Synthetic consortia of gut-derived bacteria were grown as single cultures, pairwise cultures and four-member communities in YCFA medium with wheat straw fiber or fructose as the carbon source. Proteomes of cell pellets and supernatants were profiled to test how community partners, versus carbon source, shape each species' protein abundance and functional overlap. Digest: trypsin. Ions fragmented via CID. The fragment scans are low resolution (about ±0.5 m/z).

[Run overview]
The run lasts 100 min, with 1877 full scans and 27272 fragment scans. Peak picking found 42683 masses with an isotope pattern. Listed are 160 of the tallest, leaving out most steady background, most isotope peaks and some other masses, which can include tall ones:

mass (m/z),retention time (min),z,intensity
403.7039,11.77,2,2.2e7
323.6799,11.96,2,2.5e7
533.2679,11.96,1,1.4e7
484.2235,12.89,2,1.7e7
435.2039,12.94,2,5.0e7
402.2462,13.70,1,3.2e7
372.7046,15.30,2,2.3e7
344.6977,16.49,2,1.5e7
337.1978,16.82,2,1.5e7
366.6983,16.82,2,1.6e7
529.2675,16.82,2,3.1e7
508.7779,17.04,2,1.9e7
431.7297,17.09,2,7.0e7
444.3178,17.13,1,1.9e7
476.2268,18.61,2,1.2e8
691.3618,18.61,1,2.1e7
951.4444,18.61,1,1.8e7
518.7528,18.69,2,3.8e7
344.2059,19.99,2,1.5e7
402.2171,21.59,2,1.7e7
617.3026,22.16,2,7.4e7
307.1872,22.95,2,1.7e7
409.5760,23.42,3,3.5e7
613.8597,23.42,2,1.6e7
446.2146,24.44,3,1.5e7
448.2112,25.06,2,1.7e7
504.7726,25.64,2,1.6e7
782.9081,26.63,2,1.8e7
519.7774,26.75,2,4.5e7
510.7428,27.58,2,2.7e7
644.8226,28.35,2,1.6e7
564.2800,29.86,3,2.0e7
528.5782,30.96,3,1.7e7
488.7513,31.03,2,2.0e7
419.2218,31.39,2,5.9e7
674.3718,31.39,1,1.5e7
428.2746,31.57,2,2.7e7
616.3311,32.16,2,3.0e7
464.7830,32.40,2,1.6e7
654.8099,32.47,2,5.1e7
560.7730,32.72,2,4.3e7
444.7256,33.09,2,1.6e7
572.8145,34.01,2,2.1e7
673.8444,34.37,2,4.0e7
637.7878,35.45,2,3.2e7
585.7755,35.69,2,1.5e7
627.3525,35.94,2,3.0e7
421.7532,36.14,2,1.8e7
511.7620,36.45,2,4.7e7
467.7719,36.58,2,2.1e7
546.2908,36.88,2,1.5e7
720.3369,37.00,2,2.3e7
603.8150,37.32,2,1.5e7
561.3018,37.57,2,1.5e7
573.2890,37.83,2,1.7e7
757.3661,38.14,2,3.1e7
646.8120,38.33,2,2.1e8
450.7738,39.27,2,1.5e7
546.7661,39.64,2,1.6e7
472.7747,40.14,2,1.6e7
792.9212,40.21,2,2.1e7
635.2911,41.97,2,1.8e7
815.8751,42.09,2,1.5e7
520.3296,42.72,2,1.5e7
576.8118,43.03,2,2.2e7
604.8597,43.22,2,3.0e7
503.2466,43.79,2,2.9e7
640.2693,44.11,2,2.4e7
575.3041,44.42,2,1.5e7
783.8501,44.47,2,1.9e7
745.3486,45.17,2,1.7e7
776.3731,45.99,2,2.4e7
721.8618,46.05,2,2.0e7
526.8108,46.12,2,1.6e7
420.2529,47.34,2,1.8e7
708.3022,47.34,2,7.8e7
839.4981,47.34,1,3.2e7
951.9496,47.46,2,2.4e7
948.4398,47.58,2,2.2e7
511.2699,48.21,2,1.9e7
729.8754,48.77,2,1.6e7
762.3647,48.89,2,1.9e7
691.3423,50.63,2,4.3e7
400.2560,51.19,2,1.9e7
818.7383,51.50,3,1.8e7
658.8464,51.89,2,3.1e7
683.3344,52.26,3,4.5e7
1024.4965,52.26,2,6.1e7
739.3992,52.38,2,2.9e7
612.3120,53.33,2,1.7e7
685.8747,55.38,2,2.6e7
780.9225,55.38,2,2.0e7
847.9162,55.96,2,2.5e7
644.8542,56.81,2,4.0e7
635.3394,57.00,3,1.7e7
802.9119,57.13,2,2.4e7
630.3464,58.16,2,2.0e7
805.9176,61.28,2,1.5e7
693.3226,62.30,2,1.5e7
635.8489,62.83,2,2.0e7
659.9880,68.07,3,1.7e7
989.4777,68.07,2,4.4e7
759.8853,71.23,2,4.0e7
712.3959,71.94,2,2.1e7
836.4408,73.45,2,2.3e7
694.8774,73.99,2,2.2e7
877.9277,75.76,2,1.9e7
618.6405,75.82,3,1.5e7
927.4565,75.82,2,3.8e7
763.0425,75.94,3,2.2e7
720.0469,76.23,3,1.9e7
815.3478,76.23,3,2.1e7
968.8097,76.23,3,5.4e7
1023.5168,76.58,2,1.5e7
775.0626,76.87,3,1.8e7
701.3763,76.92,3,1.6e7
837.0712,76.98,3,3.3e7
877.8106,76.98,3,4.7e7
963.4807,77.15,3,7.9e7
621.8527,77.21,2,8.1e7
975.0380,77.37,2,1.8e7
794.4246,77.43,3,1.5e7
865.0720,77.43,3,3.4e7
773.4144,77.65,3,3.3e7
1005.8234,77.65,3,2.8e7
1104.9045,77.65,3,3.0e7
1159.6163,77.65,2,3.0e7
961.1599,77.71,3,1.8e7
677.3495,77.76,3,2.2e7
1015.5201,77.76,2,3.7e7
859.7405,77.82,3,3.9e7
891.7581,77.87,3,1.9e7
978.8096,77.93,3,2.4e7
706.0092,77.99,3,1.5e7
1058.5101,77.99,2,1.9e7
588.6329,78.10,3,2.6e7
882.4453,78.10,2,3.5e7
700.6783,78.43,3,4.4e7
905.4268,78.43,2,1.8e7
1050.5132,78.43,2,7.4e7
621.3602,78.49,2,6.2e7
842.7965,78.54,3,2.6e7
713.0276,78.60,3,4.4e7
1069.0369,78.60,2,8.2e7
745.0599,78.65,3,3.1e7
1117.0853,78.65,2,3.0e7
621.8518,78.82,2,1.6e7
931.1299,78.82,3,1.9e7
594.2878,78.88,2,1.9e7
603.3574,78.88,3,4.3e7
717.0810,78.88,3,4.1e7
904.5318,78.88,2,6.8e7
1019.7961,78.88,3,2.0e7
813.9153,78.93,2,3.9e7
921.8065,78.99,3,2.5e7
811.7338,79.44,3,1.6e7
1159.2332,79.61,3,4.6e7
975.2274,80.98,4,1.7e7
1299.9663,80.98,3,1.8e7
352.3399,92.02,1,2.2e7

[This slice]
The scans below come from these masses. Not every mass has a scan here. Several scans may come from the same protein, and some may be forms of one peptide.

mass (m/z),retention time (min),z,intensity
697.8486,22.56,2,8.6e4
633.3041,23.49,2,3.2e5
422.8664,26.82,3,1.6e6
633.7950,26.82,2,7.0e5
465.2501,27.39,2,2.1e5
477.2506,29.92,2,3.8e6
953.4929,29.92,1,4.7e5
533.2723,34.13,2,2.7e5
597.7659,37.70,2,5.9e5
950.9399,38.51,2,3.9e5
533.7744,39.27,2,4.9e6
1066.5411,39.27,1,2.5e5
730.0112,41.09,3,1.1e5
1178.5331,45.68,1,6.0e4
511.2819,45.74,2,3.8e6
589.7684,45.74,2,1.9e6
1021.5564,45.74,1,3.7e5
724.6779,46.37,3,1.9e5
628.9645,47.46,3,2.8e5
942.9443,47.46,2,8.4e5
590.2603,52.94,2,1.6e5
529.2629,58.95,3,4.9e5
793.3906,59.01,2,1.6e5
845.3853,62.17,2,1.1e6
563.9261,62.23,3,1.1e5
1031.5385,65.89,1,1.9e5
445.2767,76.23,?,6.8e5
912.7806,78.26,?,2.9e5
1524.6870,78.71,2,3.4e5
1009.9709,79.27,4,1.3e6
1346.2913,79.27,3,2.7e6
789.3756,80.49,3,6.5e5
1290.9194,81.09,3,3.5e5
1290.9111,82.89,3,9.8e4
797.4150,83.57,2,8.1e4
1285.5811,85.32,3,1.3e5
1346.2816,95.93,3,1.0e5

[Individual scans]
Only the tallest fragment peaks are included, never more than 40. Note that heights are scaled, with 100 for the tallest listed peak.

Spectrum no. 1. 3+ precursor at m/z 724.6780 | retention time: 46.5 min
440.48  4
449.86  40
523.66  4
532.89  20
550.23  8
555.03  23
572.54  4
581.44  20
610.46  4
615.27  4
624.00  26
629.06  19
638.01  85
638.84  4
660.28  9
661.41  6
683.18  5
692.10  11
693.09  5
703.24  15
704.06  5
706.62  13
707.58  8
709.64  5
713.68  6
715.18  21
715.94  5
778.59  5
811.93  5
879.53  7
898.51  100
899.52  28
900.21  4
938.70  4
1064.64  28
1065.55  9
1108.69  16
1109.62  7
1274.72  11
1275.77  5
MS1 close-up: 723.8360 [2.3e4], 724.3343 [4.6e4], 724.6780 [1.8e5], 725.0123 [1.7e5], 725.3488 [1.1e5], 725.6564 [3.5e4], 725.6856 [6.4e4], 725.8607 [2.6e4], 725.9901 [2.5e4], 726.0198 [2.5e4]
Peptide call: MRFDPMTGQPIPEGNEQPK
Chance of being right: 90%
From: Uncharacterized protein (SAMN02745229_04003, A0A1M6G0C2, Butyrivibrio fibrisolvens)
Explained peaks:
b7++	440.48
y8++	449.86
b9++	532.89
b4	550.23
y10++	555.03
b10-H2O++	572.54
b10++	581.44
y5	615.27
b11-H2O++	629.06
b11++	638.01
b6	778.59
y15++	811.93
b7	879.53
y8	898.51
y8 isotope	899.52
b9	1064.64
b9 isotope	1065.55
y10	1108.69
y10 isotope	1109.62
b11	1274.72

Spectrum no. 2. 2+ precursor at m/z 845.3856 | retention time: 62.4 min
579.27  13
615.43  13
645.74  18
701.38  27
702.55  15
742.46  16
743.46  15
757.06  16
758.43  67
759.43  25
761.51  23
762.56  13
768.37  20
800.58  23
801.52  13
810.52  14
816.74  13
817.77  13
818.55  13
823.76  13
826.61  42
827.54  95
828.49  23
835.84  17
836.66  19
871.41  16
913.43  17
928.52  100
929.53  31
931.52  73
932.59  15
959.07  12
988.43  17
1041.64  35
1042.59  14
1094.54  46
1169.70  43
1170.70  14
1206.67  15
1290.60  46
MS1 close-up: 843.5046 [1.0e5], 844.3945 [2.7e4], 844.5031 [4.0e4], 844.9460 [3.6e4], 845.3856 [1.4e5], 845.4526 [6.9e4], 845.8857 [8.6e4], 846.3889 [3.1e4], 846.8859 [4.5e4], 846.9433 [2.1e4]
Peptide call: GLDNPVYYDFTEEK
Chance of being right: 90%
From: Uncharacterized protein (SAMN02745229_04003, A0A1M6G0C2, Butyrivibrio fibrisolvens)
Explained peaks:
b6-NH3	579.27
b7-NH3	742.46
y6	768.37
precursor-H2O++	836.66
y7-H2O	913.43
y7	931.52
y7 isotope	932.59
y8	1094.54
y10	1290.60

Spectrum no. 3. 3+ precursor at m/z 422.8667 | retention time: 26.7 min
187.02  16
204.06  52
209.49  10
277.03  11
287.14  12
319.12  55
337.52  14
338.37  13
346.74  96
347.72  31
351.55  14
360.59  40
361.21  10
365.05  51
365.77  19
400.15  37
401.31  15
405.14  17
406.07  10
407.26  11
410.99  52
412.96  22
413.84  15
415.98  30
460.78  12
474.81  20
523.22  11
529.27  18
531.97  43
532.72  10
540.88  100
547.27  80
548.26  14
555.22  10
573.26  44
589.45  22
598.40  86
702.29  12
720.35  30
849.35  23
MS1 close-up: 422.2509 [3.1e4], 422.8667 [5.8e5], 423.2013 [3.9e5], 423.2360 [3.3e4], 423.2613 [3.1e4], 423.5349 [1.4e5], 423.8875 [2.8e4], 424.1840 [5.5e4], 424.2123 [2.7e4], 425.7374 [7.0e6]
Peptide call: ADKEEFEVN(deam)GK
Chance of being right: 99%
From: Uncharacterized protein (SAMN02745229_04003, A0A1M6G0C2, Butyrivibrio fibrisolvens)
Explained peaks:
b2	187.02
y2	204.06
a3 or b5++	287.14
y3	319.12
b6++	360.59
y4-H2O	400.15
b8++	474.81
b9-H2O++	523.22
y5-H2O	529.27
b9++ or y9-H2O++	531.97
y9++	540.88
y5	547.27
y5 isotope	548.26
b5-H2O	555.22
b5	573.26
y10-H2O++	589.45
y10++	598.40
b6-H2O	702.29
b6	720.35
b7	849.35

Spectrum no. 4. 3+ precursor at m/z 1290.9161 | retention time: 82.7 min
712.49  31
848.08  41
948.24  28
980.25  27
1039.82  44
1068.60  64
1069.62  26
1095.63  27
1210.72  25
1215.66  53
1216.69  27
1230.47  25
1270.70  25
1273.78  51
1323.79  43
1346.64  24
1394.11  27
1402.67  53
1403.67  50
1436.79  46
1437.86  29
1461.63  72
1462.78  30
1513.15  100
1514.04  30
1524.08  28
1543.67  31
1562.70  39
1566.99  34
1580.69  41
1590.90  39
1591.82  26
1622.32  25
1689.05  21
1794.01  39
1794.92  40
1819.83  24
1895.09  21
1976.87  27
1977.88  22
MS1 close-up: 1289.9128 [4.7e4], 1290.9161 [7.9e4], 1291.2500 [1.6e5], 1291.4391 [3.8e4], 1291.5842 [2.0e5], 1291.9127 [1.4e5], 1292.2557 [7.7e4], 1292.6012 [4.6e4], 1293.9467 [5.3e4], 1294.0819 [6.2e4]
Peptide call: TALESHEDLVDLLEEVTGTDLEDMFDQITDSM(ox)DK
Chance of being right: 90%
From: Uncharacterized protein (SAMN02745229_04003, A0A1M6G0C2, Butyrivibrio fibrisolvens)
Explained peaks:
y6	712.49
b15++	848.08
b17++	948.24
y17-H2O++	980.25
y18++	1039.82
y9	1068.60
y9 isotope	1069.62
b10	1095.63
b11	1210.72
y10	1215.66
y10 isotope	1216.69
b12	1323.79
y11	1346.64
b13	1436.79
b13 isotope	1437.86
y12	1461.63
y12 isotope	1462.78
b27++	1524.08
b28++	1580.69
y13	1590.90
y13 isotope	1591.82
b16	1794.01
b16 isotope	1794.92
b17	1895.09
y17	1976.87
y17 isotope	1977.88

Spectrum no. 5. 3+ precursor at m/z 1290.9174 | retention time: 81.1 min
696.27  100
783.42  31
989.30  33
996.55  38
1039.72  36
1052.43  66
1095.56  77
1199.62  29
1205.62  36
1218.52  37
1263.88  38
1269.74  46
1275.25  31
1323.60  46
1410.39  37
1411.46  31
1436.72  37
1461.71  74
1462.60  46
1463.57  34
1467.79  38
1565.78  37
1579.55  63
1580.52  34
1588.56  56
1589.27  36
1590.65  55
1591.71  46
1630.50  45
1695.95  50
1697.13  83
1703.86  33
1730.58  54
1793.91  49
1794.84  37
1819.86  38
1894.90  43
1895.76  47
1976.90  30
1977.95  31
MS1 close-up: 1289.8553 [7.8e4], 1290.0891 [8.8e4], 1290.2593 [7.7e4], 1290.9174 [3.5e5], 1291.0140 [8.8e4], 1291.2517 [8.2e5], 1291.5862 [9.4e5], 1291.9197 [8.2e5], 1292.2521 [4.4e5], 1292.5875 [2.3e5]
Same precursor as scan 4, but 2 min earlier. A modification may sit on another residue here, which would move the fragments between the two sites. The peaks in common include that scan's b12, b13, b16, b17, y12, y13, y17 and y18++.
Peptide call: TALESHEDLVDLLEEVTGTDLEDM(ox)FDQITDSMDK
Chance of being right: 90%
From: Uncharacterized protein (SAMN02745229_04003, A0A1M6G0C2, Butyrivibrio fibrisolvens)
Explained peaks:
y6	696.27
b14++	783.42
y17++	989.30
b9	996.55
y18++	1039.72
y9	1052.43
b10	1095.56
y10	1199.62
b22++	1205.62
b12	1323.60
b25++	1410.39
b13	1436.72
y12	1461.71
y12 isotope	1462.60
b26++	1467.79
b14	1565.78
b28++	1588.56
y13	1590.65
y13 isotope	1591.71
y14	1703.86
b16	1793.91
b16 isotope	1794.84
b17	1894.90
b17 isotope	1895.76
y17	1976.90
y17 isotope	1977.95

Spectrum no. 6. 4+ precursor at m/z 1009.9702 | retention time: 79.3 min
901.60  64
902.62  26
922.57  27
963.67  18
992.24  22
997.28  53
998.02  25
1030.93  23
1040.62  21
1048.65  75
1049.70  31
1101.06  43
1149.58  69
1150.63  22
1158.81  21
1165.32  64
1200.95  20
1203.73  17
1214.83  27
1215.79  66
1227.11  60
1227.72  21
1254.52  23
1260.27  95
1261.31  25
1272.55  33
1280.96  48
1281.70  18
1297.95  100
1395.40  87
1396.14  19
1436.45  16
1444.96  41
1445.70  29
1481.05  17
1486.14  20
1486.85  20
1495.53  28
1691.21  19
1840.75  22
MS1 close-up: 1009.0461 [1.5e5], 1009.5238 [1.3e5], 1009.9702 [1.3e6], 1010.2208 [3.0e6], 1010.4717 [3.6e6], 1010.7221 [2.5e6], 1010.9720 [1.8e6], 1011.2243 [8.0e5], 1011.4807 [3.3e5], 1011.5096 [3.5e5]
Peptide call: GLDNPVYYDFTEEKDGDLEDLMGGDVTFDQIDAVLK
Chance of being right: 90%
From: Uncharacterized protein (SAMN02745229_04003, A0A1M6G0C2, Butyrivibrio fibrisolvens)
Explained peaks:
y8	901.60
y8 isotope	902.62
b8 or b16++	922.57
y9	1048.65
y9 isotope	1049.70
b19++	1101.06
y10	1149.58
y10 isotope	1150.63
b20++	1158.81
b22++	1280.96
b25++	1395.40
b26++	1444.96
b27-H2O++	1486.14
b27++	1495.53

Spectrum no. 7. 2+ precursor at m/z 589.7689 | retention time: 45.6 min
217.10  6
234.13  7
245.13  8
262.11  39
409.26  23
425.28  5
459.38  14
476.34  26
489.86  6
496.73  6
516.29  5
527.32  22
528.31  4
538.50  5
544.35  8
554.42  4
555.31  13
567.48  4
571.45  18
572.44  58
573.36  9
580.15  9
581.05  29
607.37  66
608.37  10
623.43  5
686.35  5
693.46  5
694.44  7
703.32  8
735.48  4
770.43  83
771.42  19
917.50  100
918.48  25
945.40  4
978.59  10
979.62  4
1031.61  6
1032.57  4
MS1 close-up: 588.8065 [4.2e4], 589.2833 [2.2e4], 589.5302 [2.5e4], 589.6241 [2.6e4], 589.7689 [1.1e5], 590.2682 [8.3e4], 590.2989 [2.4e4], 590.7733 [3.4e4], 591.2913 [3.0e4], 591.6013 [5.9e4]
Peptide call: FNFYMNQSK
Chance of being right: 99%
From: Uncharacterized protein (SAMN02745229_04003, A0A1M6G0C2, Butyrivibrio fibrisolvens)
Explained peaks:
y2-NH3	217.10
b2-NH3	245.13
b2	262.11
b3	409.26
y7++ or y4-NH3	459.38
y4	476.34
y8++	516.29
a4	544.35
b4-H2O	554.42
b4-NH3	555.31
b4	572.44
b4 isotope	573.36
precursor-H2O++	581.05
y5	607.37
y5 isotope	608.37
b5-NH3	686.35
b5	703.32
y6	770.43
y6 isotope	771.42
y7	917.50
y7 isotope	918.48
b7	945.40
y8	1031.61

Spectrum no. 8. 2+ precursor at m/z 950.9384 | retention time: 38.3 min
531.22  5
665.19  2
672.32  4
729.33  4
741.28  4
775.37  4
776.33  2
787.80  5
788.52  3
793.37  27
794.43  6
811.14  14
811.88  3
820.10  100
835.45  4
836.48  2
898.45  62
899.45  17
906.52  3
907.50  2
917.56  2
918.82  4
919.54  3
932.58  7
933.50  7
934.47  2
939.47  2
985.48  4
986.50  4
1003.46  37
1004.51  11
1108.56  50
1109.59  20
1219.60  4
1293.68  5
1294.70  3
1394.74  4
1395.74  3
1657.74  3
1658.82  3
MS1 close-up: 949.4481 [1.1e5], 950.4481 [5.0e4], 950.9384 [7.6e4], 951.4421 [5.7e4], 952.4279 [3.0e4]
Against scan 1, the neutral mass is about 271.15 Da lighter. The peaks in common include scan 1's y8 and y10. Shifted by that mass: scan 1's b9 to 793.37 (b7 here), b11 to 1003.46 (b9 here).
Peptide call: FDPM(ox)TGQPIPEGNEQPK
Chance of being right: 99%
From: Uncharacterized protein (SAMN02745229_04003, A0A1M6G0C2, Butyrivibrio fibrisolvens)
Explained peaks:
b6	665.19
y6	672.32
b7-H2O	775.37
b7	793.37
b7 isotope	794.43
y15-H2O++	811.14
y15++	820.10
y8	898.45
y8 isotope	899.45
b9-H2O	985.48
b9-NH3	986.50
b9	1003.46
b9 isotope	1004.51
y10	1108.56
y10 isotope	1109.59
y11-NH3	1219.60
y12	1293.68
y12 isotope	1294.70
y13	1394.74
y13 isotope	1395.74
b15	1657.74
b15 isotope	1658.82

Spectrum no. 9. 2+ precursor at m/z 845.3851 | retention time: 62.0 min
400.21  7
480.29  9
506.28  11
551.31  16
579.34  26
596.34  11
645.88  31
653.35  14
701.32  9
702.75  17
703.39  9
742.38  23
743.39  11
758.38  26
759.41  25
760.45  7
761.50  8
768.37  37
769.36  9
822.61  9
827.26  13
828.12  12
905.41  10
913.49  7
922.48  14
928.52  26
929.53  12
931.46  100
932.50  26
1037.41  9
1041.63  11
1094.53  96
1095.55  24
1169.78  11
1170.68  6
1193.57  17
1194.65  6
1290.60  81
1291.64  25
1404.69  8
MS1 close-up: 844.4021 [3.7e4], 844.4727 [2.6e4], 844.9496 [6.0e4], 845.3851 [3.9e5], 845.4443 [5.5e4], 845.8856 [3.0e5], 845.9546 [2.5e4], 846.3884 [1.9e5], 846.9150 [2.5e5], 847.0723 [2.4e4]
The same precursor as scan 2 and at about the same time. Recurring here: scan 2's y6, y7, y8 and y10.
Peptide call: GLDNPVYYDFTEEK
Chance of being right: 99%
From: Uncharacterized protein (SAMN02745229_04003, A0A1M6G0C2, Butyrivibrio fibrisolvens)
Explained peaks:
b4	400.21
b5-NH3	480.29
y4	506.28
b6-NH3	579.34
b6	596.34
y10++	645.88
y5	653.35
b7-NH3	742.38
b7-NH3 isotope	743.39
b7	759.41
y6	768.37
y6 isotope	769.36
b8-NH3	905.41
y7-H2O	913.49
b8	922.48
y7	931.46
y7 isotope	932.50
b9	1037.41
y8	1094.53
y8 isotope	1095.55
y9	1193.57
y9 isotope	1194.65
y10	1290.60
y10 isotope	1291.64
y11	1404.69

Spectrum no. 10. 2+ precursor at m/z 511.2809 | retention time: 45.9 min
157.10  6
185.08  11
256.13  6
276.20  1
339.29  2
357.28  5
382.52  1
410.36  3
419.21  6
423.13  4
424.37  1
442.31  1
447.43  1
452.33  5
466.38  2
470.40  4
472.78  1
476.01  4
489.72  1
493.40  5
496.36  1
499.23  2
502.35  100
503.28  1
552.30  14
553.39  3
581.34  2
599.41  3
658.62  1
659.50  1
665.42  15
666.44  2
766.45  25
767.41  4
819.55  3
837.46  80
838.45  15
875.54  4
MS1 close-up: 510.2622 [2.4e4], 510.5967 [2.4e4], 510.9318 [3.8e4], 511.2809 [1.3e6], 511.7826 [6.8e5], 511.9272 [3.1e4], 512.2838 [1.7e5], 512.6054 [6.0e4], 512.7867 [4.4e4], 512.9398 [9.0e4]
Peptide call: ALATLEFEK
Chance of being right: 99%
From: Uncharacterized protein (SAMN02745229_04003, A0A1M6G0C2, Butyrivibrio fibrisolvens)
Explained peaks:
a2	157.10
b2	185.08
b3	256.13
y2	276.20
b4-H2O	339.29
b4	357.28
y7-H2O++	410.36
y7++	419.21
y3	423.13
b5-H2O	452.33
b5	470.40
y8++	476.01
precursor-H2O++	502.35
y4	552.30
y4 isotope	553.39
b6	599.41
y5	665.42
y5 isotope	666.44
y6	766.45
y6 isotope	767.41
y7-H2O	819.55
y7	837.46
y7 isotope	838.45
b8	875.54

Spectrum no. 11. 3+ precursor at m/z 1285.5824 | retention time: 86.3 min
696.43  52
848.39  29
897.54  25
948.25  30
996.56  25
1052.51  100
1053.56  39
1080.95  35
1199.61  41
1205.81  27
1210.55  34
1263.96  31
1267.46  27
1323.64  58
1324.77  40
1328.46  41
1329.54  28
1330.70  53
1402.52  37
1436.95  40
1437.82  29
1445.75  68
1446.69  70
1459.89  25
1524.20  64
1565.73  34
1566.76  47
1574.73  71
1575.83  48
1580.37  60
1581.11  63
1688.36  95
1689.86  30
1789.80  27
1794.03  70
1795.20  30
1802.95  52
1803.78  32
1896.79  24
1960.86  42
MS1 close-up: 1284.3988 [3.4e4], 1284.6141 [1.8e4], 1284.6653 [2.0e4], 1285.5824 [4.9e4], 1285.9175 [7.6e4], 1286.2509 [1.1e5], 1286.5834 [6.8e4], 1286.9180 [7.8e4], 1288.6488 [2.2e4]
Against scan 4, this peptide measures about 16.00 Da lighter. The peaks in common include that scan's b13, b15++, b16, b17++ and b28++. Moved by the same mass: that scan's y6 to 696.43, y9 to 1052.51, y10 to 1199.61, y11 to 1330.70, y12 to 1445.75.
Peptide call: TALESHEDLVDLLEEVTGTDLEDMFDQITDSMDK
Chance of being right: 99%
From: Uncharacterized protein (SAMN02745229_04003, A0A1M6G0C2, Butyrivibrio fibrisolvens)
Explained peaks:
y6	696.43
b15++	848.39
b16++	897.54
b17++	948.25
b9	996.56
y9	1052.51
y9 isotope	1053.56
y19++	1080.95
y10	1199.61
b22++	1205.81
b24++	1328.46
y11	1330.70
b25++	1402.52
b13	1436.95
b13 isotope	1437.82
y12	1445.75
y12 isotope	1446.69
b26++	1459.89
b14	1565.73
y13	1574.73
y13 isotope	1575.83
b28++	1580.37
b30++	1688.36
b16	1794.03
b16 isotope	1795.20
y15	1802.95
y15 isotope	1803.78
y17	1960.86

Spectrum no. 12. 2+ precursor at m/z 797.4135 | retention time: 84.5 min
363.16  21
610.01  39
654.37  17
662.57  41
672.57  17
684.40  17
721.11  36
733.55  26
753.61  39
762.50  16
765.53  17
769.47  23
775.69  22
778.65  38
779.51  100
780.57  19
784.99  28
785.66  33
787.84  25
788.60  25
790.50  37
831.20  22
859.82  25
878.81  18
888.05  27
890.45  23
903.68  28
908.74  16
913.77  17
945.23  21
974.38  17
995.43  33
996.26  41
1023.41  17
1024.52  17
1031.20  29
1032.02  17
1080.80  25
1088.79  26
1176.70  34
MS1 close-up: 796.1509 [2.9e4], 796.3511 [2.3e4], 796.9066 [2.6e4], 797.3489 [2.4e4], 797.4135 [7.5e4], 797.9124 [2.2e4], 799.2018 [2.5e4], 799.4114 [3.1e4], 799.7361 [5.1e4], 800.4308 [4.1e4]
Peptide call: ETSVSGELGASVISTR at M+1
Chance of being right: 85%
From: Uncharacterized protein (SAMN02745229_04003, A0A1M6G0C2, Butyrivibrio fibrisolvens)
Explained peaks:
y3	363.16
y6	662.57
y7	733.55
precursor-H2O++	787.84
y8	790.50
y9	903.68
y12	1176.70

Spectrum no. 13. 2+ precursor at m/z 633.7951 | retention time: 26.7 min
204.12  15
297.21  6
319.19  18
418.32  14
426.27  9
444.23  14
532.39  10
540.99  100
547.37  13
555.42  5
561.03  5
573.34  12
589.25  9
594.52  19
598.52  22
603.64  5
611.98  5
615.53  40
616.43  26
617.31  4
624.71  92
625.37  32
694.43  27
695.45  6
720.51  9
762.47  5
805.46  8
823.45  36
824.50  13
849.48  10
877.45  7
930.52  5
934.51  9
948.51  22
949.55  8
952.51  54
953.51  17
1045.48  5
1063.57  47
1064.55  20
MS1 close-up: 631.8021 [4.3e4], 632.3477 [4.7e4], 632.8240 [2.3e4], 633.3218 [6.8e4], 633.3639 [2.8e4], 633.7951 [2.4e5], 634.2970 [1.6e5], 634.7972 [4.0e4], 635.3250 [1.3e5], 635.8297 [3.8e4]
Same neutral mass as scan 3, at another charge and at about the same time. The peaks in common include scan 3's b5, b6, b7, y2, y3, y5, y9++ and y10++.
Peptide call: ADKEEFEVN(deam)GK
Chance of being right: 99%
From: Uncharacterized protein (SAMN02745229_04003, A0A1M6G0C2, Butyrivibrio fibrisolvens)
Explained peaks:
y2	204.12
b3-H2O	297.21
y3	319.19
y4	418.32
b4-H2O	426.27
b4	444.23
y9++	540.99
y5	547.37
b5-H2O	555.42
b10++	561.03
b5	573.34
y10++	598.52
precursor-H2O++	624.71
y6	694.43
y6 isotope	695.45
b6	720.51
y7-H2O	805.46
y7	823.45
y7 isotope	824.50
b7	849.48
b8-H2O	930.52
y8-H2O	934.51
b8	948.51
b8 isotope	949.55
y8	952.51
y8 isotope	953.51
b9-H2O	1045.48
b9	1063.57
b9 isotope	1064.55

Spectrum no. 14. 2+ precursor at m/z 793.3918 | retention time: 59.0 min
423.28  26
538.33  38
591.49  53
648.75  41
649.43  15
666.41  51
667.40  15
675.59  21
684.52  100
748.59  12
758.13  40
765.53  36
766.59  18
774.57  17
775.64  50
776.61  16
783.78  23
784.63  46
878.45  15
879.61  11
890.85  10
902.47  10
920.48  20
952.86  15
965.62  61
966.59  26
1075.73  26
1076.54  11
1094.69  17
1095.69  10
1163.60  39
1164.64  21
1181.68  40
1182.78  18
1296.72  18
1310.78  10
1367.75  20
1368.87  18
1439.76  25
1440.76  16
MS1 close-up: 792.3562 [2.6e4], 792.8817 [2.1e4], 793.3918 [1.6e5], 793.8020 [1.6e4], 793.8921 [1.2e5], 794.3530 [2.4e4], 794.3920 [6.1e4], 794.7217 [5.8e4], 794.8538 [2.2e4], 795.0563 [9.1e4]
Peptide call: AFADSESLVKDFEK
Chance of being right: 99%
From: Uncharacterized protein (SAMN02745229_04003, A0A1M6G0C2, Butyrivibrio fibrisolvens)
Explained peaks:
y3	423.28
y4	538.33
y10++	591.49
y11++	648.75
y5	666.41
y5 isotope	667.40
y12-H2O++	675.59
y12++	684.52
y13++	758.13
y6	765.53
y6 isotope	766.59
precursor-H2O++	784.63
y7	878.45
y7 isotope	879.61
b9-H2O	902.47
b9	920.48
y8	965.62
y8 isotope	966.59
y9	1094.69
y9 isotope	1095.69
b11	1163.60
y10	1181.68
y10 isotope	1182.78
y11	1296.72
b12	1310.78
y12	1367.75
y12 isotope	1368.87
b13	1439.76
b13 isotope	1440.76

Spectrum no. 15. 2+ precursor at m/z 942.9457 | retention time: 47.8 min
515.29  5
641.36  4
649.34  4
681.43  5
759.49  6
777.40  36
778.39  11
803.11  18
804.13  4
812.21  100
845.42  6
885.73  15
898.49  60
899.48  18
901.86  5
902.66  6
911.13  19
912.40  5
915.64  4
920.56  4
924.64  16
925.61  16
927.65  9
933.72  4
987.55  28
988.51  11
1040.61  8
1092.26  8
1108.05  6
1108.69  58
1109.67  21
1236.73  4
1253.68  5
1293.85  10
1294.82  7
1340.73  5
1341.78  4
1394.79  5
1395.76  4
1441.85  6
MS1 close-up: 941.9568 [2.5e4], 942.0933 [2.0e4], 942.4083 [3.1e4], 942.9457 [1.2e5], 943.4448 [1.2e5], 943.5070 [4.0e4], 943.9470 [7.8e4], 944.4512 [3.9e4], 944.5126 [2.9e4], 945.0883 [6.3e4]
Against scan 8, this peptide measures about 15.99 Da lighter. Shared peaks include that scan's y8, y10, y12 and y13. Moved by the same mass, divided by the ion's charge: that scan's b6 to 649.34, b7 to 777.40, b9 to 987.55, y15++ to 812.21.
Peptide call: FDPMTGQPIPEGNEQPK
Chance of being right: 90%
From: Uncharacterized protein (SAMN02745229_04003, A0A1M6G0C2, Butyrivibrio fibrisolvens)
Explained peaks:
b6	649.34
b7-H2O	759.49
b7	777.40
b7 isotope	778.39
y15-H2O++	803.11
y15++	812.21
y8	898.49
y8 isotope	899.48
b9	987.55
b9 isotope	988.51
y10	1108.69
y10 isotope	1109.67
y11	1236.73
b12-NH3	1253.68
y12	1293.85
y12 isotope	1294.82
y13	1394.79
y13 isotope	1395.76

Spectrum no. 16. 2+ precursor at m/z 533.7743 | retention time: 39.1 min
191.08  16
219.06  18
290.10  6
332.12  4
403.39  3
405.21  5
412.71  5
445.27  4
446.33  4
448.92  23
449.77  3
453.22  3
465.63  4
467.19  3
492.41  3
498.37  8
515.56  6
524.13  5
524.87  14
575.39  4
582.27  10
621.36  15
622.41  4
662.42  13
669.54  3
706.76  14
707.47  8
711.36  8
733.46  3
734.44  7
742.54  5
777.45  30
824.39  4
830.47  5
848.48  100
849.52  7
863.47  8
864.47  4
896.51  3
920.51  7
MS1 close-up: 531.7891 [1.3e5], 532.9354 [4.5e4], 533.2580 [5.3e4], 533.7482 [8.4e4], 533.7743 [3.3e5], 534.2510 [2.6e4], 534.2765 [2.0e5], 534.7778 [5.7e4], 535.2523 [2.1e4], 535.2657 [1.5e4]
Against scan 14, the neutral mass is about 519.23 Da lighter. Shared peaks include scan 14's b9. Shifted by that mass: scan 14's y8 to 446.33 (y4 here), y9 to 575.39 (y5 here), y10 to 662.42 (y6 here), y11 to 777.45 (y7 here), y12 to 848.48 (y8 here).
Peptide call: AFADSESLVK
Chance of being right: 99%
From: Uncharacterized protein (SAMN02745229_04003, A0A1M6G0C2, Butyrivibrio fibrisolvens)
Explained peaks:
a2	191.08
b2	219.06
b3	290.10
b4	405.21
y4	446.33
y9++	498.37
precursor-H2O++	524.87
y5	575.39
b6	621.36
b6 isotope	622.41
y6	662.42
y7	777.45
y8-H2O	830.47
y8	848.48
y8 isotope	849.52
b9	920.51

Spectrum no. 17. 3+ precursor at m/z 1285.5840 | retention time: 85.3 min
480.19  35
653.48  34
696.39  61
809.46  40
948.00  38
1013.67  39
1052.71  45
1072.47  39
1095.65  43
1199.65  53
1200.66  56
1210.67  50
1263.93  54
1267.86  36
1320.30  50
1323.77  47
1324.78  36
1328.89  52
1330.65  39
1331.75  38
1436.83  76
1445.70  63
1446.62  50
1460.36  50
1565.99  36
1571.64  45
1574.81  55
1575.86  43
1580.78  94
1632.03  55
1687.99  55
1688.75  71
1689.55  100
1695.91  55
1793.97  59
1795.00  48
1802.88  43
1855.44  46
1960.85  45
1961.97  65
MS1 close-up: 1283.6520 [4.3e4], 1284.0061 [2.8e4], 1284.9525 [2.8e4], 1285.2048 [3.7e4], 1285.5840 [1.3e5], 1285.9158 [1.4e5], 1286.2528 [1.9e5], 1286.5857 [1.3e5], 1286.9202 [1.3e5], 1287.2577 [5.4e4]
Same precursor as scan 11. Shared peaks include scan 11's y6, y9, y10, y11, y12, y13, y15 and y17.
Peptide call: TALESHEDLVDLLEEVTGTDLEDMFDQITDSMDK
Chance of being right: 99%
From: Uncharacterized protein (SAMN02745229_04003, A0A1M6G0C2, Butyrivibrio fibrisolvens)
Explained peaks:
y4	480.19
y6	696.39
y7	809.46
b17++	948.00
y9	1052.71
b10	1095.65
y10	1199.65
b11	1210.67
b12	1323.77
b12 isotope	1324.78
b24++	1328.89
y11	1330.65
y11 isotope	1331.75
b13	1436.83
y12	1445.70
y12 isotope	1446.62
b14	1565.99
y13	1574.81
y13 isotope	1575.86
b30++	1688.75
b16	1793.97
b16 isotope	1795.00
y15	1802.88
y17	1960.85
y17 isotope	1961.97

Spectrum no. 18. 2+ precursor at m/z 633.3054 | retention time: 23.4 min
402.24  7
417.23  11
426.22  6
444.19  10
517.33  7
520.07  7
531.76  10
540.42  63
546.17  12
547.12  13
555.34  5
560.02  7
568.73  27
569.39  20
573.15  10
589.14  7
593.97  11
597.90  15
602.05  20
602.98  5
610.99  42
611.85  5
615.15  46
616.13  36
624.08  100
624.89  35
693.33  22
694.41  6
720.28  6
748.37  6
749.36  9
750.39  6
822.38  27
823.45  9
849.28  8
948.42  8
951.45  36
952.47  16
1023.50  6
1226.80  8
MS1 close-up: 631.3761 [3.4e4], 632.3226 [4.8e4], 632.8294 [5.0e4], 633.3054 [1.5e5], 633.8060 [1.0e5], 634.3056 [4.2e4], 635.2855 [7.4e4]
Against scan 13, this peptide measures about 0.98 Da lighter. Shared peaks include scan 13's b4, b5, b6, b7 and b8.
Peptide call: ADKEEFEVNGK
Chance of being right: 99%
From: Uncharacterized protein (SAMN02745229_04003, A0A1M6G0C2, Butyrivibrio fibrisolvens)
Explained peaks:
y4	417.23
b4-H2O	426.22
b4	444.19
y9++	540.42
y5	546.17
b5-H2O	555.34
b5	573.15
y10++	597.90
precursor-H2O++	624.08
y6	693.33
y6 isotope	694.41
b6	720.28
y7	822.38
y7 isotope	823.45
b7	849.28
b8	948.42
y8	951.45
y8 isotope	952.47

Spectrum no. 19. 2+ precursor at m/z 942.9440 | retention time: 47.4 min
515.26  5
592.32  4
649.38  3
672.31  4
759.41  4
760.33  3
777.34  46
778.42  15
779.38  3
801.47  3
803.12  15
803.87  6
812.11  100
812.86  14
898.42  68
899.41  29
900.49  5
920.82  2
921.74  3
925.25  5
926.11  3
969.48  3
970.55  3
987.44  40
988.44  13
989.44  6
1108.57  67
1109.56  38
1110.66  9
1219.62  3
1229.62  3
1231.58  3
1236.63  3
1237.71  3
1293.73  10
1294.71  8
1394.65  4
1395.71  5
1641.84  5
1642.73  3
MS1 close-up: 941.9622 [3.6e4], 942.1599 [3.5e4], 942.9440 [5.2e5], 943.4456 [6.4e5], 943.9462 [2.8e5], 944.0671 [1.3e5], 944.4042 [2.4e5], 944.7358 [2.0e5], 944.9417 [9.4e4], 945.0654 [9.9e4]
The same precursor as scan 15 and at about the same time. The peaks in common include that scan's b7, b9, y8, y10, y11, y12, y13 and y15++.
Peptide call: FDPMTGQPIPEGNEQPK
Chance of being right: 99%
From: Uncharacterized protein (SAMN02745229_04003, A0A1M6G0C2, Butyrivibrio fibrisolvens)
Explained peaks:
b5	592.32
b6	649.38
y6	672.31
b7-H2O	759.41
b7	777.34
b7 isotope	778.42
y7	801.47
y15-H2O++	803.12
y15++	812.11
y8	898.42
y8 isotope	899.41
b9-H2O	969.48
b9	987.44
b9 isotope	988.44
y10	1108.57
y10 isotope	1109.56
y11-NH3	1219.62
y11	1236.63
y11 isotope	1237.71
y12	1293.73
y12 isotope	1294.71
y13	1394.65
b15	1641.84
b15 isotope	1642.73

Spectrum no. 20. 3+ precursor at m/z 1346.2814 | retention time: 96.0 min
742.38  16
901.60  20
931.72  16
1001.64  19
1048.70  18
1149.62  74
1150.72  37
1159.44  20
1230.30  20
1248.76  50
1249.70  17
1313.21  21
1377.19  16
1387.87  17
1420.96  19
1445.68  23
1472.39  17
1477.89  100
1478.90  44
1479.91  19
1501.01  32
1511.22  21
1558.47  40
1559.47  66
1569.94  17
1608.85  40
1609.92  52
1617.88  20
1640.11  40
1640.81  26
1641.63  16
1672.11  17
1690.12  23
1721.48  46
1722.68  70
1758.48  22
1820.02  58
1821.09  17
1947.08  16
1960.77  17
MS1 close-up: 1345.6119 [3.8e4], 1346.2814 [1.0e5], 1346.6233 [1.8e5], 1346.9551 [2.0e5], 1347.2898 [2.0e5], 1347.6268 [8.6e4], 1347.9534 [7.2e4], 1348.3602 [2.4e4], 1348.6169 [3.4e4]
Same neutral mass as scan 6, in a different charge state, but 17 min later. Recurring here: scan 6's y8, y9 and y10.
Peptide call: GLDNPVYYDFTEEKDGDLEDLMGGDVTFDQIDAVLK
Chance of being right: 90%
From: Uncharacterized protein (SAMN02745229_04003, A0A1M6G0C2, Butyrivibrio fibrisolvens)
Explained peaks:
b7-NH3	742.38
y8	901.60
y9	1048.70
y10	1149.62
y10 isotope	1150.72
y11	1248.76
y11 isotope	1249.70
y13	1420.96
y14	1477.89
y14 isotope	1478.90
y27++	1501.01
y28++	1558.47
y15	1608.85
y29++	1640.11
b30++	1690.12
y30++	1721.48

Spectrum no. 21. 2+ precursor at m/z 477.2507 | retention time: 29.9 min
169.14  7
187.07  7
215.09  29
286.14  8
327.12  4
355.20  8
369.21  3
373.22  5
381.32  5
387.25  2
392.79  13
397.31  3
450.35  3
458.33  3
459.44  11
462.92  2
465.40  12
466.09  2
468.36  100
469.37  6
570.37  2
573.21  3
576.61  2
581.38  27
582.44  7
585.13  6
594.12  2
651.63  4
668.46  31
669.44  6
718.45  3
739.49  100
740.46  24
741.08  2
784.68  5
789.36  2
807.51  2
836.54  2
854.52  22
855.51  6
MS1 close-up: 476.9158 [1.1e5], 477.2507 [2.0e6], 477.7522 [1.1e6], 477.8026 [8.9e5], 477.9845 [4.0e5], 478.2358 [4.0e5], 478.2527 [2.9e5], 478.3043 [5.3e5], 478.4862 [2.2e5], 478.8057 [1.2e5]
Peptide call: VDASLSYAK
Chance of being right: 99%
From: Uncharacterized protein (SAMN02745229_04003, A0A1M6G0C2, Butyrivibrio fibrisolvens)
Explained peaks:
b2	215.09
b3	286.14
b4-H2O	355.20
b4	373.22
y3	381.32
y4-H2O	450.35
a5	458.33
y5	581.38
y5 isotope	582.44
y6	668.46
y6 isotope	669.44
b7-H2O	718.45
y7	739.49
y7 isotope	740.46
b8-H2O	789.36
b8	807.51
y8-H2O	836.54
y8	854.52
y8 isotope	855.51

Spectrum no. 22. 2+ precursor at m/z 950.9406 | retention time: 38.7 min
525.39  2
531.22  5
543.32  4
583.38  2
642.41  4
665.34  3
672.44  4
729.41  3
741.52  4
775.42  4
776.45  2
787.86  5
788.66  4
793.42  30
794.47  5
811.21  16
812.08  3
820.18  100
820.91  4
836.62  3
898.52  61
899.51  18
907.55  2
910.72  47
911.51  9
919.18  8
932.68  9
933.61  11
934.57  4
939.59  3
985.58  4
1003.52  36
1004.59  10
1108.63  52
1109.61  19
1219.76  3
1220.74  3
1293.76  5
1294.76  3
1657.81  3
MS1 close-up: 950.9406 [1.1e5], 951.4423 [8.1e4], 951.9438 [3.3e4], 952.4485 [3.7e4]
The same precursor as scan 8 and at about the same time. Recurring here: scan 8's b7, b9, b15, y6, y8, y10, y12 and y15++.
Peptide call: FDPM(ox)TGQPIPEGNEQPK
Chance of being right: 90%
From: Uncharacterized protein (SAMN02745229_04003, A0A1M6G0C2, Butyrivibrio fibrisolvens)
Explained peaks:
b6	665.34
y6	672.44
b7-H2O	775.42
b7	793.42
b7 isotope	794.47
y15-H2O++	811.21
y15++	820.18
y8	898.52
y8 isotope	899.51
b9-H2O	985.58
b9	1003.52
b9 isotope	1004.59
y10	1108.63
y10 isotope	1109.61
y11-NH3	1219.76
y11-NH3 isotope	1220.74
y12	1293.76
y12 isotope	1294.76
b15	1657.81

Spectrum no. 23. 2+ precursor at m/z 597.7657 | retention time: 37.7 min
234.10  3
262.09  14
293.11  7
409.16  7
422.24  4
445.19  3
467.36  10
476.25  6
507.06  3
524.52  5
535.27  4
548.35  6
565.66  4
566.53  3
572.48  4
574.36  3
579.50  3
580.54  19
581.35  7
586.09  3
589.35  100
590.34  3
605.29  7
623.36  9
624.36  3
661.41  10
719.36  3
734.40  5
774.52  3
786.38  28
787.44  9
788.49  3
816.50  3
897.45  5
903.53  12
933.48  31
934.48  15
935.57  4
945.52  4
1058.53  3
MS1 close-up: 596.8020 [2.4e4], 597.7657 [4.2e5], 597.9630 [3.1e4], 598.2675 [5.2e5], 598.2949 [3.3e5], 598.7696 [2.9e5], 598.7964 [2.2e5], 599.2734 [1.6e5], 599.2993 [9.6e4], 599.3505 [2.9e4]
Against scan 7, this peptide measures about 15.99 Da heavier. Recurring here: scan 7's b2, b3 and y4. Shifted by that mass: that scan's b5 to 719.36, y5 to 623.36, y6 to 786.38, y7 to 933.48.
Peptide call: FNFYM(ox)NQSK
Chance of being right: 99%
From: Uncharacterized protein (SAMN02745229_04003, A0A1M6G0C2, Butyrivibrio fibrisolvens)
Explained peaks:
b2	262.09
b3	409.16
y7++	467.36
y4	476.25
y5-H2O	605.29
y5	623.36
y5 isotope	624.36
b5	719.36
y6	786.38
y6 isotope	787.44
y7	933.48
y7 isotope	934.48

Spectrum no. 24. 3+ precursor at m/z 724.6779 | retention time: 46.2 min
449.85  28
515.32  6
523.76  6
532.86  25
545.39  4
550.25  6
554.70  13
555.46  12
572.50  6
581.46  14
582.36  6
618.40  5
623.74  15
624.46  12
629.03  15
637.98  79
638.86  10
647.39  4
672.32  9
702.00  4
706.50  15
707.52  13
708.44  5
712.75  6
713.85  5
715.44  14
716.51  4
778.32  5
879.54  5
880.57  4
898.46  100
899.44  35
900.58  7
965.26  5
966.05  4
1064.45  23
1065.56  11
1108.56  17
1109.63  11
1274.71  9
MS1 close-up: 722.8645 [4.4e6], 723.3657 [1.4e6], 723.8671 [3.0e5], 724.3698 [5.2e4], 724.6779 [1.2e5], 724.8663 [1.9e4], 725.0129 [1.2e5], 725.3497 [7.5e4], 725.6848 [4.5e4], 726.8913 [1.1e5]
Same precursor as scan 1 and at about the same time. Recurring here: that scan's b9++, b10++, b11, b11++, y8, y8++, y10 and y10++.
Peptide call: MRFDPMTGQPIPEGNEQPK
Chance of being right: 99%
From: Uncharacterized protein (SAMN02745229_04003, A0A1M6G0C2, Butyrivibrio fibrisolvens)
Explained peaks:
y8++	449.85
b9-H2O++	523.76
b9++	532.86
b4	550.25
y10++	554.70
b10++	581.46
b11-H2O++	629.03
b11++	637.98
y6	672.32
b6	778.32
b7	879.54
y8	898.46
y8 isotope	899.44
b9	1064.45
b9 isotope	1065.56
y10	1108.56
y10 isotope	1109.63
b11	1274.71

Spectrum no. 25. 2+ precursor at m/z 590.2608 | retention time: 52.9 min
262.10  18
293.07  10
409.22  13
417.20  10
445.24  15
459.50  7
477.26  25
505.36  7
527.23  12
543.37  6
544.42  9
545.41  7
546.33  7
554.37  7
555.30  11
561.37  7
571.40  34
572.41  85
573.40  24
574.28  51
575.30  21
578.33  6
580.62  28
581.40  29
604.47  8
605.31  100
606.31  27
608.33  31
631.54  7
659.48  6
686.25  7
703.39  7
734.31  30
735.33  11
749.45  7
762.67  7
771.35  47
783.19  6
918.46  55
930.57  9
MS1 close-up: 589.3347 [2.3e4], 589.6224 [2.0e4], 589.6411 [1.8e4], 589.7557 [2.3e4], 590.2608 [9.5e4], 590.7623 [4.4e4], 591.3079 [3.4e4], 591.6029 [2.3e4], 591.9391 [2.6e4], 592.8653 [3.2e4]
Against scan 7, the neutral mass is about 0.98 Da heavier. Recurring here: that scan's b2, b3, b4 and b5.
Peptide call: FNFYMN(deam)QSK
Chance of being right: 70%
Other possibilities: FNFYMNQ(deam)SK - 25%
From: Uncharacterized protein (SAMN02745229_04003, A0A1M6G0C2, Butyrivibrio fibrisolvens)
Explained peaks under the best match:
b2	262.10
b3	409.22
y4	477.26
b4-H2O	554.37
b4-NH3	555.30
b4	572.41
b4 isotope	573.40
precursor-H2O++	581.40
y5	608.33
b5-NH3	686.25
b5	703.39
y6	771.35
y7	918.46

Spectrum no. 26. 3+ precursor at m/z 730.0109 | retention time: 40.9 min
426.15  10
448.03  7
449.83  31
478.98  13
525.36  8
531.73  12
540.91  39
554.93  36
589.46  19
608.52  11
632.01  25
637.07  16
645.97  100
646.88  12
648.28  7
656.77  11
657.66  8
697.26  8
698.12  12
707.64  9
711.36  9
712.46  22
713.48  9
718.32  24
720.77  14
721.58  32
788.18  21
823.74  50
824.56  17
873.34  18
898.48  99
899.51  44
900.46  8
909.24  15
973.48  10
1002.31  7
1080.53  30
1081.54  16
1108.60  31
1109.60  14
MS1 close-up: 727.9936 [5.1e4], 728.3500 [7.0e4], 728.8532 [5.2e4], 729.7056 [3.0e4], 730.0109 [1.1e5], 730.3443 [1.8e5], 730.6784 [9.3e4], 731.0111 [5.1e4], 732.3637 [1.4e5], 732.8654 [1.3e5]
Peptide call: M(ox)RFDPMTGQPIPEGNEQPK
Chance of being right: 45%
Other possibilities: MRFDPM(ox)TGQPIPEGNEQPK - 40%
From: Uncharacterized protein (SAMN02745229_04003, A0A1M6G0C2, Butyrivibrio fibrisolvens)
Explained peaks under the best match:
y8++	449.83
b9-H2O++	531.73
b9++	540.91
y10++	554.93
b10++	589.46
b11-H2O++	637.07
b11++	645.97
y13++	698.12
y8	898.48
y8 isotope	899.51
b16++	909.24
b9	1080.53
b9 isotope	1081.54
y10	1108.60
y10 isotope	1109.60

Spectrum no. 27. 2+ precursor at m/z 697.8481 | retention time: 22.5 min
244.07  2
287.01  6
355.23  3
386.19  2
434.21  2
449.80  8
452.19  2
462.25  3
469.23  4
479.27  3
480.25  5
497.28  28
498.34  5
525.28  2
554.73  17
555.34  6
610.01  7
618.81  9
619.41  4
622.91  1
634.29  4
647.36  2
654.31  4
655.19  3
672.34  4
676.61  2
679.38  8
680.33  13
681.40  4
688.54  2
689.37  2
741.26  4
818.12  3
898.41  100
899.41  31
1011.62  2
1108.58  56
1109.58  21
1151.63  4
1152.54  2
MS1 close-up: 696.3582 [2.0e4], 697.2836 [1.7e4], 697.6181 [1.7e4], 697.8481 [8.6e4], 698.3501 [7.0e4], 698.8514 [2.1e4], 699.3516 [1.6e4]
Against scan 19, the neutral mass is about 490.19 Da lighter. Recurring here: that scan's y6, y8 and y10. Shifted by that mass: that scan's b7 to 287.01 (b3 here), b9 to 497.28 (b5 here), b15 to 1151.63 (b11 here).
Peptide call: TGQPIPEGNEQPK
Chance of being right: 99%
From: Uncharacterized protein (SAMN02745229_04003, A0A1M6G0C2, Butyrivibrio fibrisolvens)
Explained peaks:
y2	244.07
b3	287.01
y3-NH3	355.23
y8++	449.80
a5	469.23
b5-H2O	479.27
b5-NH3	480.25
b5	497.28
b5 isotope	498.34
y10++	554.73
y11++	618.81
y12++	647.36
y6-H2O	654.31
y6	672.34
y8	898.41
y8 isotope	899.41
y9	1011.62
y10	1108.58
y10 isotope	1109.58
b11	1151.63
b11 isotope	1152.54

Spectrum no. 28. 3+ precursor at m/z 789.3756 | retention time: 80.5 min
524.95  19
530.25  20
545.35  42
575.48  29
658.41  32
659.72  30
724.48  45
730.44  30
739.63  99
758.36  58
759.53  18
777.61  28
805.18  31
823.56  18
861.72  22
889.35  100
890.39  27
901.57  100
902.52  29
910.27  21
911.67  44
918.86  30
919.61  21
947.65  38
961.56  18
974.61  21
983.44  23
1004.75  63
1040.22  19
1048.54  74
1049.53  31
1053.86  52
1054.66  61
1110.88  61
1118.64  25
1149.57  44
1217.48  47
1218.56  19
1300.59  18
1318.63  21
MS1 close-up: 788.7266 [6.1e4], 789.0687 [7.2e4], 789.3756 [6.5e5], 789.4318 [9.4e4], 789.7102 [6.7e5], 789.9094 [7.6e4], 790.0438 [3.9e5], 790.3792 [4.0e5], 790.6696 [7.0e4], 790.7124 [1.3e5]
Against scan 20, this peptide measures about 1670.72 Da lighter. Shared peaks include scan 20's y8, y9 and y10. Shifted by that mass, divided by the ion's charge: that scan's y29++ to 805.18 (y15++ here).
Peptide call: DGDLEDLMGGDVTFDQIDAVLK
Chance of being right: 99%
From: Uncharacterized protein (SAMN02745229_04003, A0A1M6G0C2, Butyrivibrio fibrisolvens)
Explained peaks:
y9++	524.95
b5	530.25
y5	545.35
y10++	575.48
y6	658.41
b13++	659.72
b14-H2O++	724.48
y14++	739.63
b7	758.36
b7 isotope	759.53
y15++	805.18
y16++	861.72
b8	889.35
b8 isotope	890.39
y8	901.57
y8 isotope	902.52
b17++	911.67
y17++	918.86
y18-H2O++	974.61
y18++	983.44
b19++	1004.75
y19++	1040.22
y9	1048.54
y9 isotope	1049.53
b20++	1053.86
b21++	1110.88
y10	1149.57
b12	1217.48
b12 isotope	1218.56
b13	1318.63

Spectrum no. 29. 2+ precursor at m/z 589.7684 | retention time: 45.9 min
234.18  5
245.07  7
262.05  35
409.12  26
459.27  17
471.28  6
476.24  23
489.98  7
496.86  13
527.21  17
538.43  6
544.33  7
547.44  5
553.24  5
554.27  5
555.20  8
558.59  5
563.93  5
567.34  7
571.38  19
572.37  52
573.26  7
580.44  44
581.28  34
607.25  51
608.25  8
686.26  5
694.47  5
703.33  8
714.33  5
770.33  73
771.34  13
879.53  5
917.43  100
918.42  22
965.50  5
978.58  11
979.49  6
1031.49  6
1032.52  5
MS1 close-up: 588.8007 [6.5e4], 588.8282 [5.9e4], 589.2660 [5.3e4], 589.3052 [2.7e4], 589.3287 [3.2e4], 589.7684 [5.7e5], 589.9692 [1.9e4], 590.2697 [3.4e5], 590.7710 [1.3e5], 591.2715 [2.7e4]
The same precursor as scan 7 and at about the same time. The peaks in common include that scan's b3, b4, b5, y4, y5, y6, y7 and y8.
Peptide call: FNFYMNQSK
Chance of being right: 99%
From: Uncharacterized protein (SAMN02745229_04003, A0A1M6G0C2, Butyrivibrio fibrisolvens)
Explained peaks:
b2-NH3	245.07
b2	262.05
b3	409.12
y7++ or y4-NH3	459.27
y4	476.24
a4	544.33
b4-H2O	554.27
b4-NH3	555.20
b4	572.37
b4 isotope	573.26
precursor-H2O++	580.44
y5	607.25
y5 isotope	608.25
b5-NH3	686.26
b5	703.33
y6	770.33
y6 isotope	771.34
y7	917.43
y7 isotope	918.42
y8	1031.49

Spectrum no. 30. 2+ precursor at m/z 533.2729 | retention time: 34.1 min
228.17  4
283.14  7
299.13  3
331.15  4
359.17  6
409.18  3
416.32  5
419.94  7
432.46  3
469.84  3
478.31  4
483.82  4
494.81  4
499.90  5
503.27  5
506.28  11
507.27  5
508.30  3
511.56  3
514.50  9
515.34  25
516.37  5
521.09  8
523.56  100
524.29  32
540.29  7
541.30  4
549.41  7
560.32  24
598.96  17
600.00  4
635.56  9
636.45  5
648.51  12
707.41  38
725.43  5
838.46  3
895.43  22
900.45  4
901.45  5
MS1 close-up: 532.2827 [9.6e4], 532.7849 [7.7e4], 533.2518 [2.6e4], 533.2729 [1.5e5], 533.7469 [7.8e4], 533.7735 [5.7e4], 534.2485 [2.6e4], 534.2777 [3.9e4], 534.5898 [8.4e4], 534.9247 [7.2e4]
Peptide call: VAGMFGSPATK
Chance of being right: 99%
From: Uncharacterized protein (SAMN02745229_04003, A0A1M6G0C2, Butyrivibrio fibrisolvens)
Explained peaks:
b3	228.17
a4	331.15
b4	359.17
y4	416.32
a5	478.31
y10++	483.82
y5	503.27
b5	506.28
b5 isotope	507.27
precursor-H2O++	524.29
y6	560.32
y7	707.41
y8	838.46
y9	895.43
b10-H2O	901.45

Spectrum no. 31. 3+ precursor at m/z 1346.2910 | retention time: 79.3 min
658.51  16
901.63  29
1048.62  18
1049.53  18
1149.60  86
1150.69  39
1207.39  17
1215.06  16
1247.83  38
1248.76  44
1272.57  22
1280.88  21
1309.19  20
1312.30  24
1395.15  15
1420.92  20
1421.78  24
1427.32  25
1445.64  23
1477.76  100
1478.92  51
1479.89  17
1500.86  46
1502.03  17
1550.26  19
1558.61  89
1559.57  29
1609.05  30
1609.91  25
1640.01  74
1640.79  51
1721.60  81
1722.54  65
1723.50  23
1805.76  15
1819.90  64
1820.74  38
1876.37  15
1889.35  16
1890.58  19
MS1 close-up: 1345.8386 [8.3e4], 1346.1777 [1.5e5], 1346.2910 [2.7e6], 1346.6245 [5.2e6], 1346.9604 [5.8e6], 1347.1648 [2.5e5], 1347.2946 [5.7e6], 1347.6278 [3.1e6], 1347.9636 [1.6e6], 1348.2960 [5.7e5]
The same neutral mass as scan 6, in a different charge state and at about the same time. Recurring here: that scan's b22++, b25++, y8, y9 and y10.
Peptide call: GLDNPVYYDFTEEKDGDLEDLMGGDVTFDQIDAVLK
Chance of being right: 90%
From: Uncharacterized protein (SAMN02745229_04003, A0A1M6G0C2, Butyrivibrio fibrisolvens)
Explained peaks:
y6	658.51
y8	901.63
y9	1048.62
y10	1149.60
y10 isotope	1150.69
b21++	1215.06
y23++	1247.83
y11	1248.76
b22++	1280.88
b23++	1309.19
y24++	1312.30
b25++	1395.15
y13	1420.92
y26++	1427.32
y14	1477.76
y14 isotope	1478.92
y27++	1500.86
y28++	1558.61
y15	1609.05
y15 isotope	1609.91
y29++	1640.01
y30++	1721.60
y33++	1876.37
b34++	1889.35

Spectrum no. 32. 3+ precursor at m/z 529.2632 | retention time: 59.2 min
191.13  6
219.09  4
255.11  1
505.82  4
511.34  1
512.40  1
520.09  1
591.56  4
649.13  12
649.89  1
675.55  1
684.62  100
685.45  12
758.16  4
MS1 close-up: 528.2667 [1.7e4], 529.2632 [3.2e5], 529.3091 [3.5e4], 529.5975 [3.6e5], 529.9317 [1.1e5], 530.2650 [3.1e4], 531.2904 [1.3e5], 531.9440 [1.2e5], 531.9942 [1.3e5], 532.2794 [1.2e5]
The same neutral mass as scan 14, in a different charge state and at about the same time. Recurring here: scan 14's y10++, y11++, y12++ and y13++.
Peptide call: AFADSESLVKDFEK
Chance of being right: 90%
From: Uncharacterized protein (SAMN02745229_04003, A0A1M6G0C2, Butyrivibrio fibrisolvens)
Explained peaks:
a2	191.13
b2	219.09
y13+++	505.82
y10++	591.56
y11++	649.13
y12++	684.62
y13++	758.16

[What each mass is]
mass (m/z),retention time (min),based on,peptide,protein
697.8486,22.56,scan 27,TGQPIPEGNEQPK,Uncharacterized protein (A0A1M6G0C2)
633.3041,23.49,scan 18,ADKEEFEVNGK,Uncharacterized protein (A0A1M6G0C2)
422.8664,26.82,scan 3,ADKEEFEVN(deam)GK,Uncharacterized protein (A0A1M6G0C2)
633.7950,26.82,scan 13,ADKEEFEVN(deam)GK,Uncharacterized protein (A0A1M6G0C2)
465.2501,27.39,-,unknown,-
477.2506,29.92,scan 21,VDASLSYAK,Uncharacterized protein (A0A1M6G0C2)
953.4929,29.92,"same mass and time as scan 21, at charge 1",VDASLSYAK,Uncharacterized protein (A0A1M6G0C2)
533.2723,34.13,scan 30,VAGMFGSPATK,Uncharacterized protein (A0A1M6G0C2)
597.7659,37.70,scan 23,FNFYM(ox)NQSK,Uncharacterized protein (A0A1M6G0C2)
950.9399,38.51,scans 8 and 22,FDPM(ox)TGQPIPEGNEQPK,Uncharacterized protein (A0A1M6G0C2)
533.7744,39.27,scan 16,AFADSESLVK,Uncharacterized protein (A0A1M6G0C2)
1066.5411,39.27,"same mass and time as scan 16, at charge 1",AFADSESLVK,Uncharacterized protein (A0A1M6G0C2)
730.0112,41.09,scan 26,M(ox)RFDPMTGQPIPEGNEQPK (site uncertain),Uncharacterized protein (A0A1M6G0C2)
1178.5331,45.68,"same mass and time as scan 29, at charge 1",FNFYMNQSK,Uncharacterized protein (A0A1M6G0C2)
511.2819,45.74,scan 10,ALATLEFEK,Uncharacterized protein (A0A1M6G0C2)
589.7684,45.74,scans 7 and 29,FNFYMNQSK,Uncharacterized protein (A0A1M6G0C2)
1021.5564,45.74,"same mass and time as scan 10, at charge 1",ALATLEFEK,Uncharacterized protein (A0A1M6G0C2)
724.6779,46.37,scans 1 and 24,MRFDPMTGQPIPEGNEQPK,Uncharacterized protein (A0A1M6G0C2)
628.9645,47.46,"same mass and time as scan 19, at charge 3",FDPMTGQPIPEGNEQPK,Uncharacterized protein (A0A1M6G0C2)
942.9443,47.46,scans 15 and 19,FDPMTGQPIPEGNEQPK,Uncharacterized protein (A0A1M6G0C2)
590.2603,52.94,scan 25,FNFYMN(deam)QSK (site uncertain),Uncharacterized protein (A0A1M6G0C2)
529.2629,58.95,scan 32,AFADSESLVKDFEK,Uncharacterized protein (A0A1M6G0C2)
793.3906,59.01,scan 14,AFADSESLVKDFEK,Uncharacterized protein (A0A1M6G0C2)
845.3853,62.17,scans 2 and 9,GLDNPVYYDFTEEK,Uncharacterized protein (A0A1M6G0C2)
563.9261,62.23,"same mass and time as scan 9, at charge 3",GLDNPVYYDFTEEK,Uncharacterized protein (A0A1M6G0C2)
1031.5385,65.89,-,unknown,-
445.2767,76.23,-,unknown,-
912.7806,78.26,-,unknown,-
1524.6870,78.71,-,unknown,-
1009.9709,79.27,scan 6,GLDNPVYYDFTEEKDGDLEDLMGGDVTFDQIDAVLK,Uncharacterized protein (A0A1M6G0C2)
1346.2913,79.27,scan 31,GLDNPVYYDFTEEKDGDLEDLMGGDVTFDQIDAVLK,Uncharacterized protein (A0A1M6G0C2)
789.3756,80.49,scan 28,DGDLEDLMGGDVTFDQIDAVLK,Uncharacterized protein (A0A1M6G0C2)
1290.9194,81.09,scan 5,TALESHEDLVDLLEEVTGTDLEDM(ox)FDQITDSMDK,Uncharacterized protein (A0A1M6G0C2)
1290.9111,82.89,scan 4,TALESHEDLVDLLEEVTGTDLEDMFDQITDSM(ox)DK,Uncharacterized protein (A0A1M6G0C2)
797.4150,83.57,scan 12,ETSVSGELGASVISTR at M+1,Uncharacterized protein (A0A1M6G0C2)
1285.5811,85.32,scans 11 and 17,TALESHEDLVDLLEEVTGTDLEDMFDQITDSMDK,Uncharacterized protein (A0A1M6G0C2)
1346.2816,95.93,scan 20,GLDNPVYYDFTEEKDGDLEDLMGGDVTFDQIDAVLK,Uncharacterized protein (A0A1M6G0C2)

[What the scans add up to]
- Scans 1, 2, 3, 4, 5, 6, 7, 8, 9, 10, 11, 12, 13, 14, 15, 16, 17, 18, 19, 20, 21, 22, 23, 24, 25, 26, 27, 28, 29, 30, 31 and 32: 15 peptides of Uncharacterized protein (SAMN02745229_04003, A0A1M6G0C2, Butyrivibrio fibrisolvens). These scans cover residues 1-19, 89-99, 141-149, 153-177, 184-233, 238-257 and 282-315 of its 495 residues.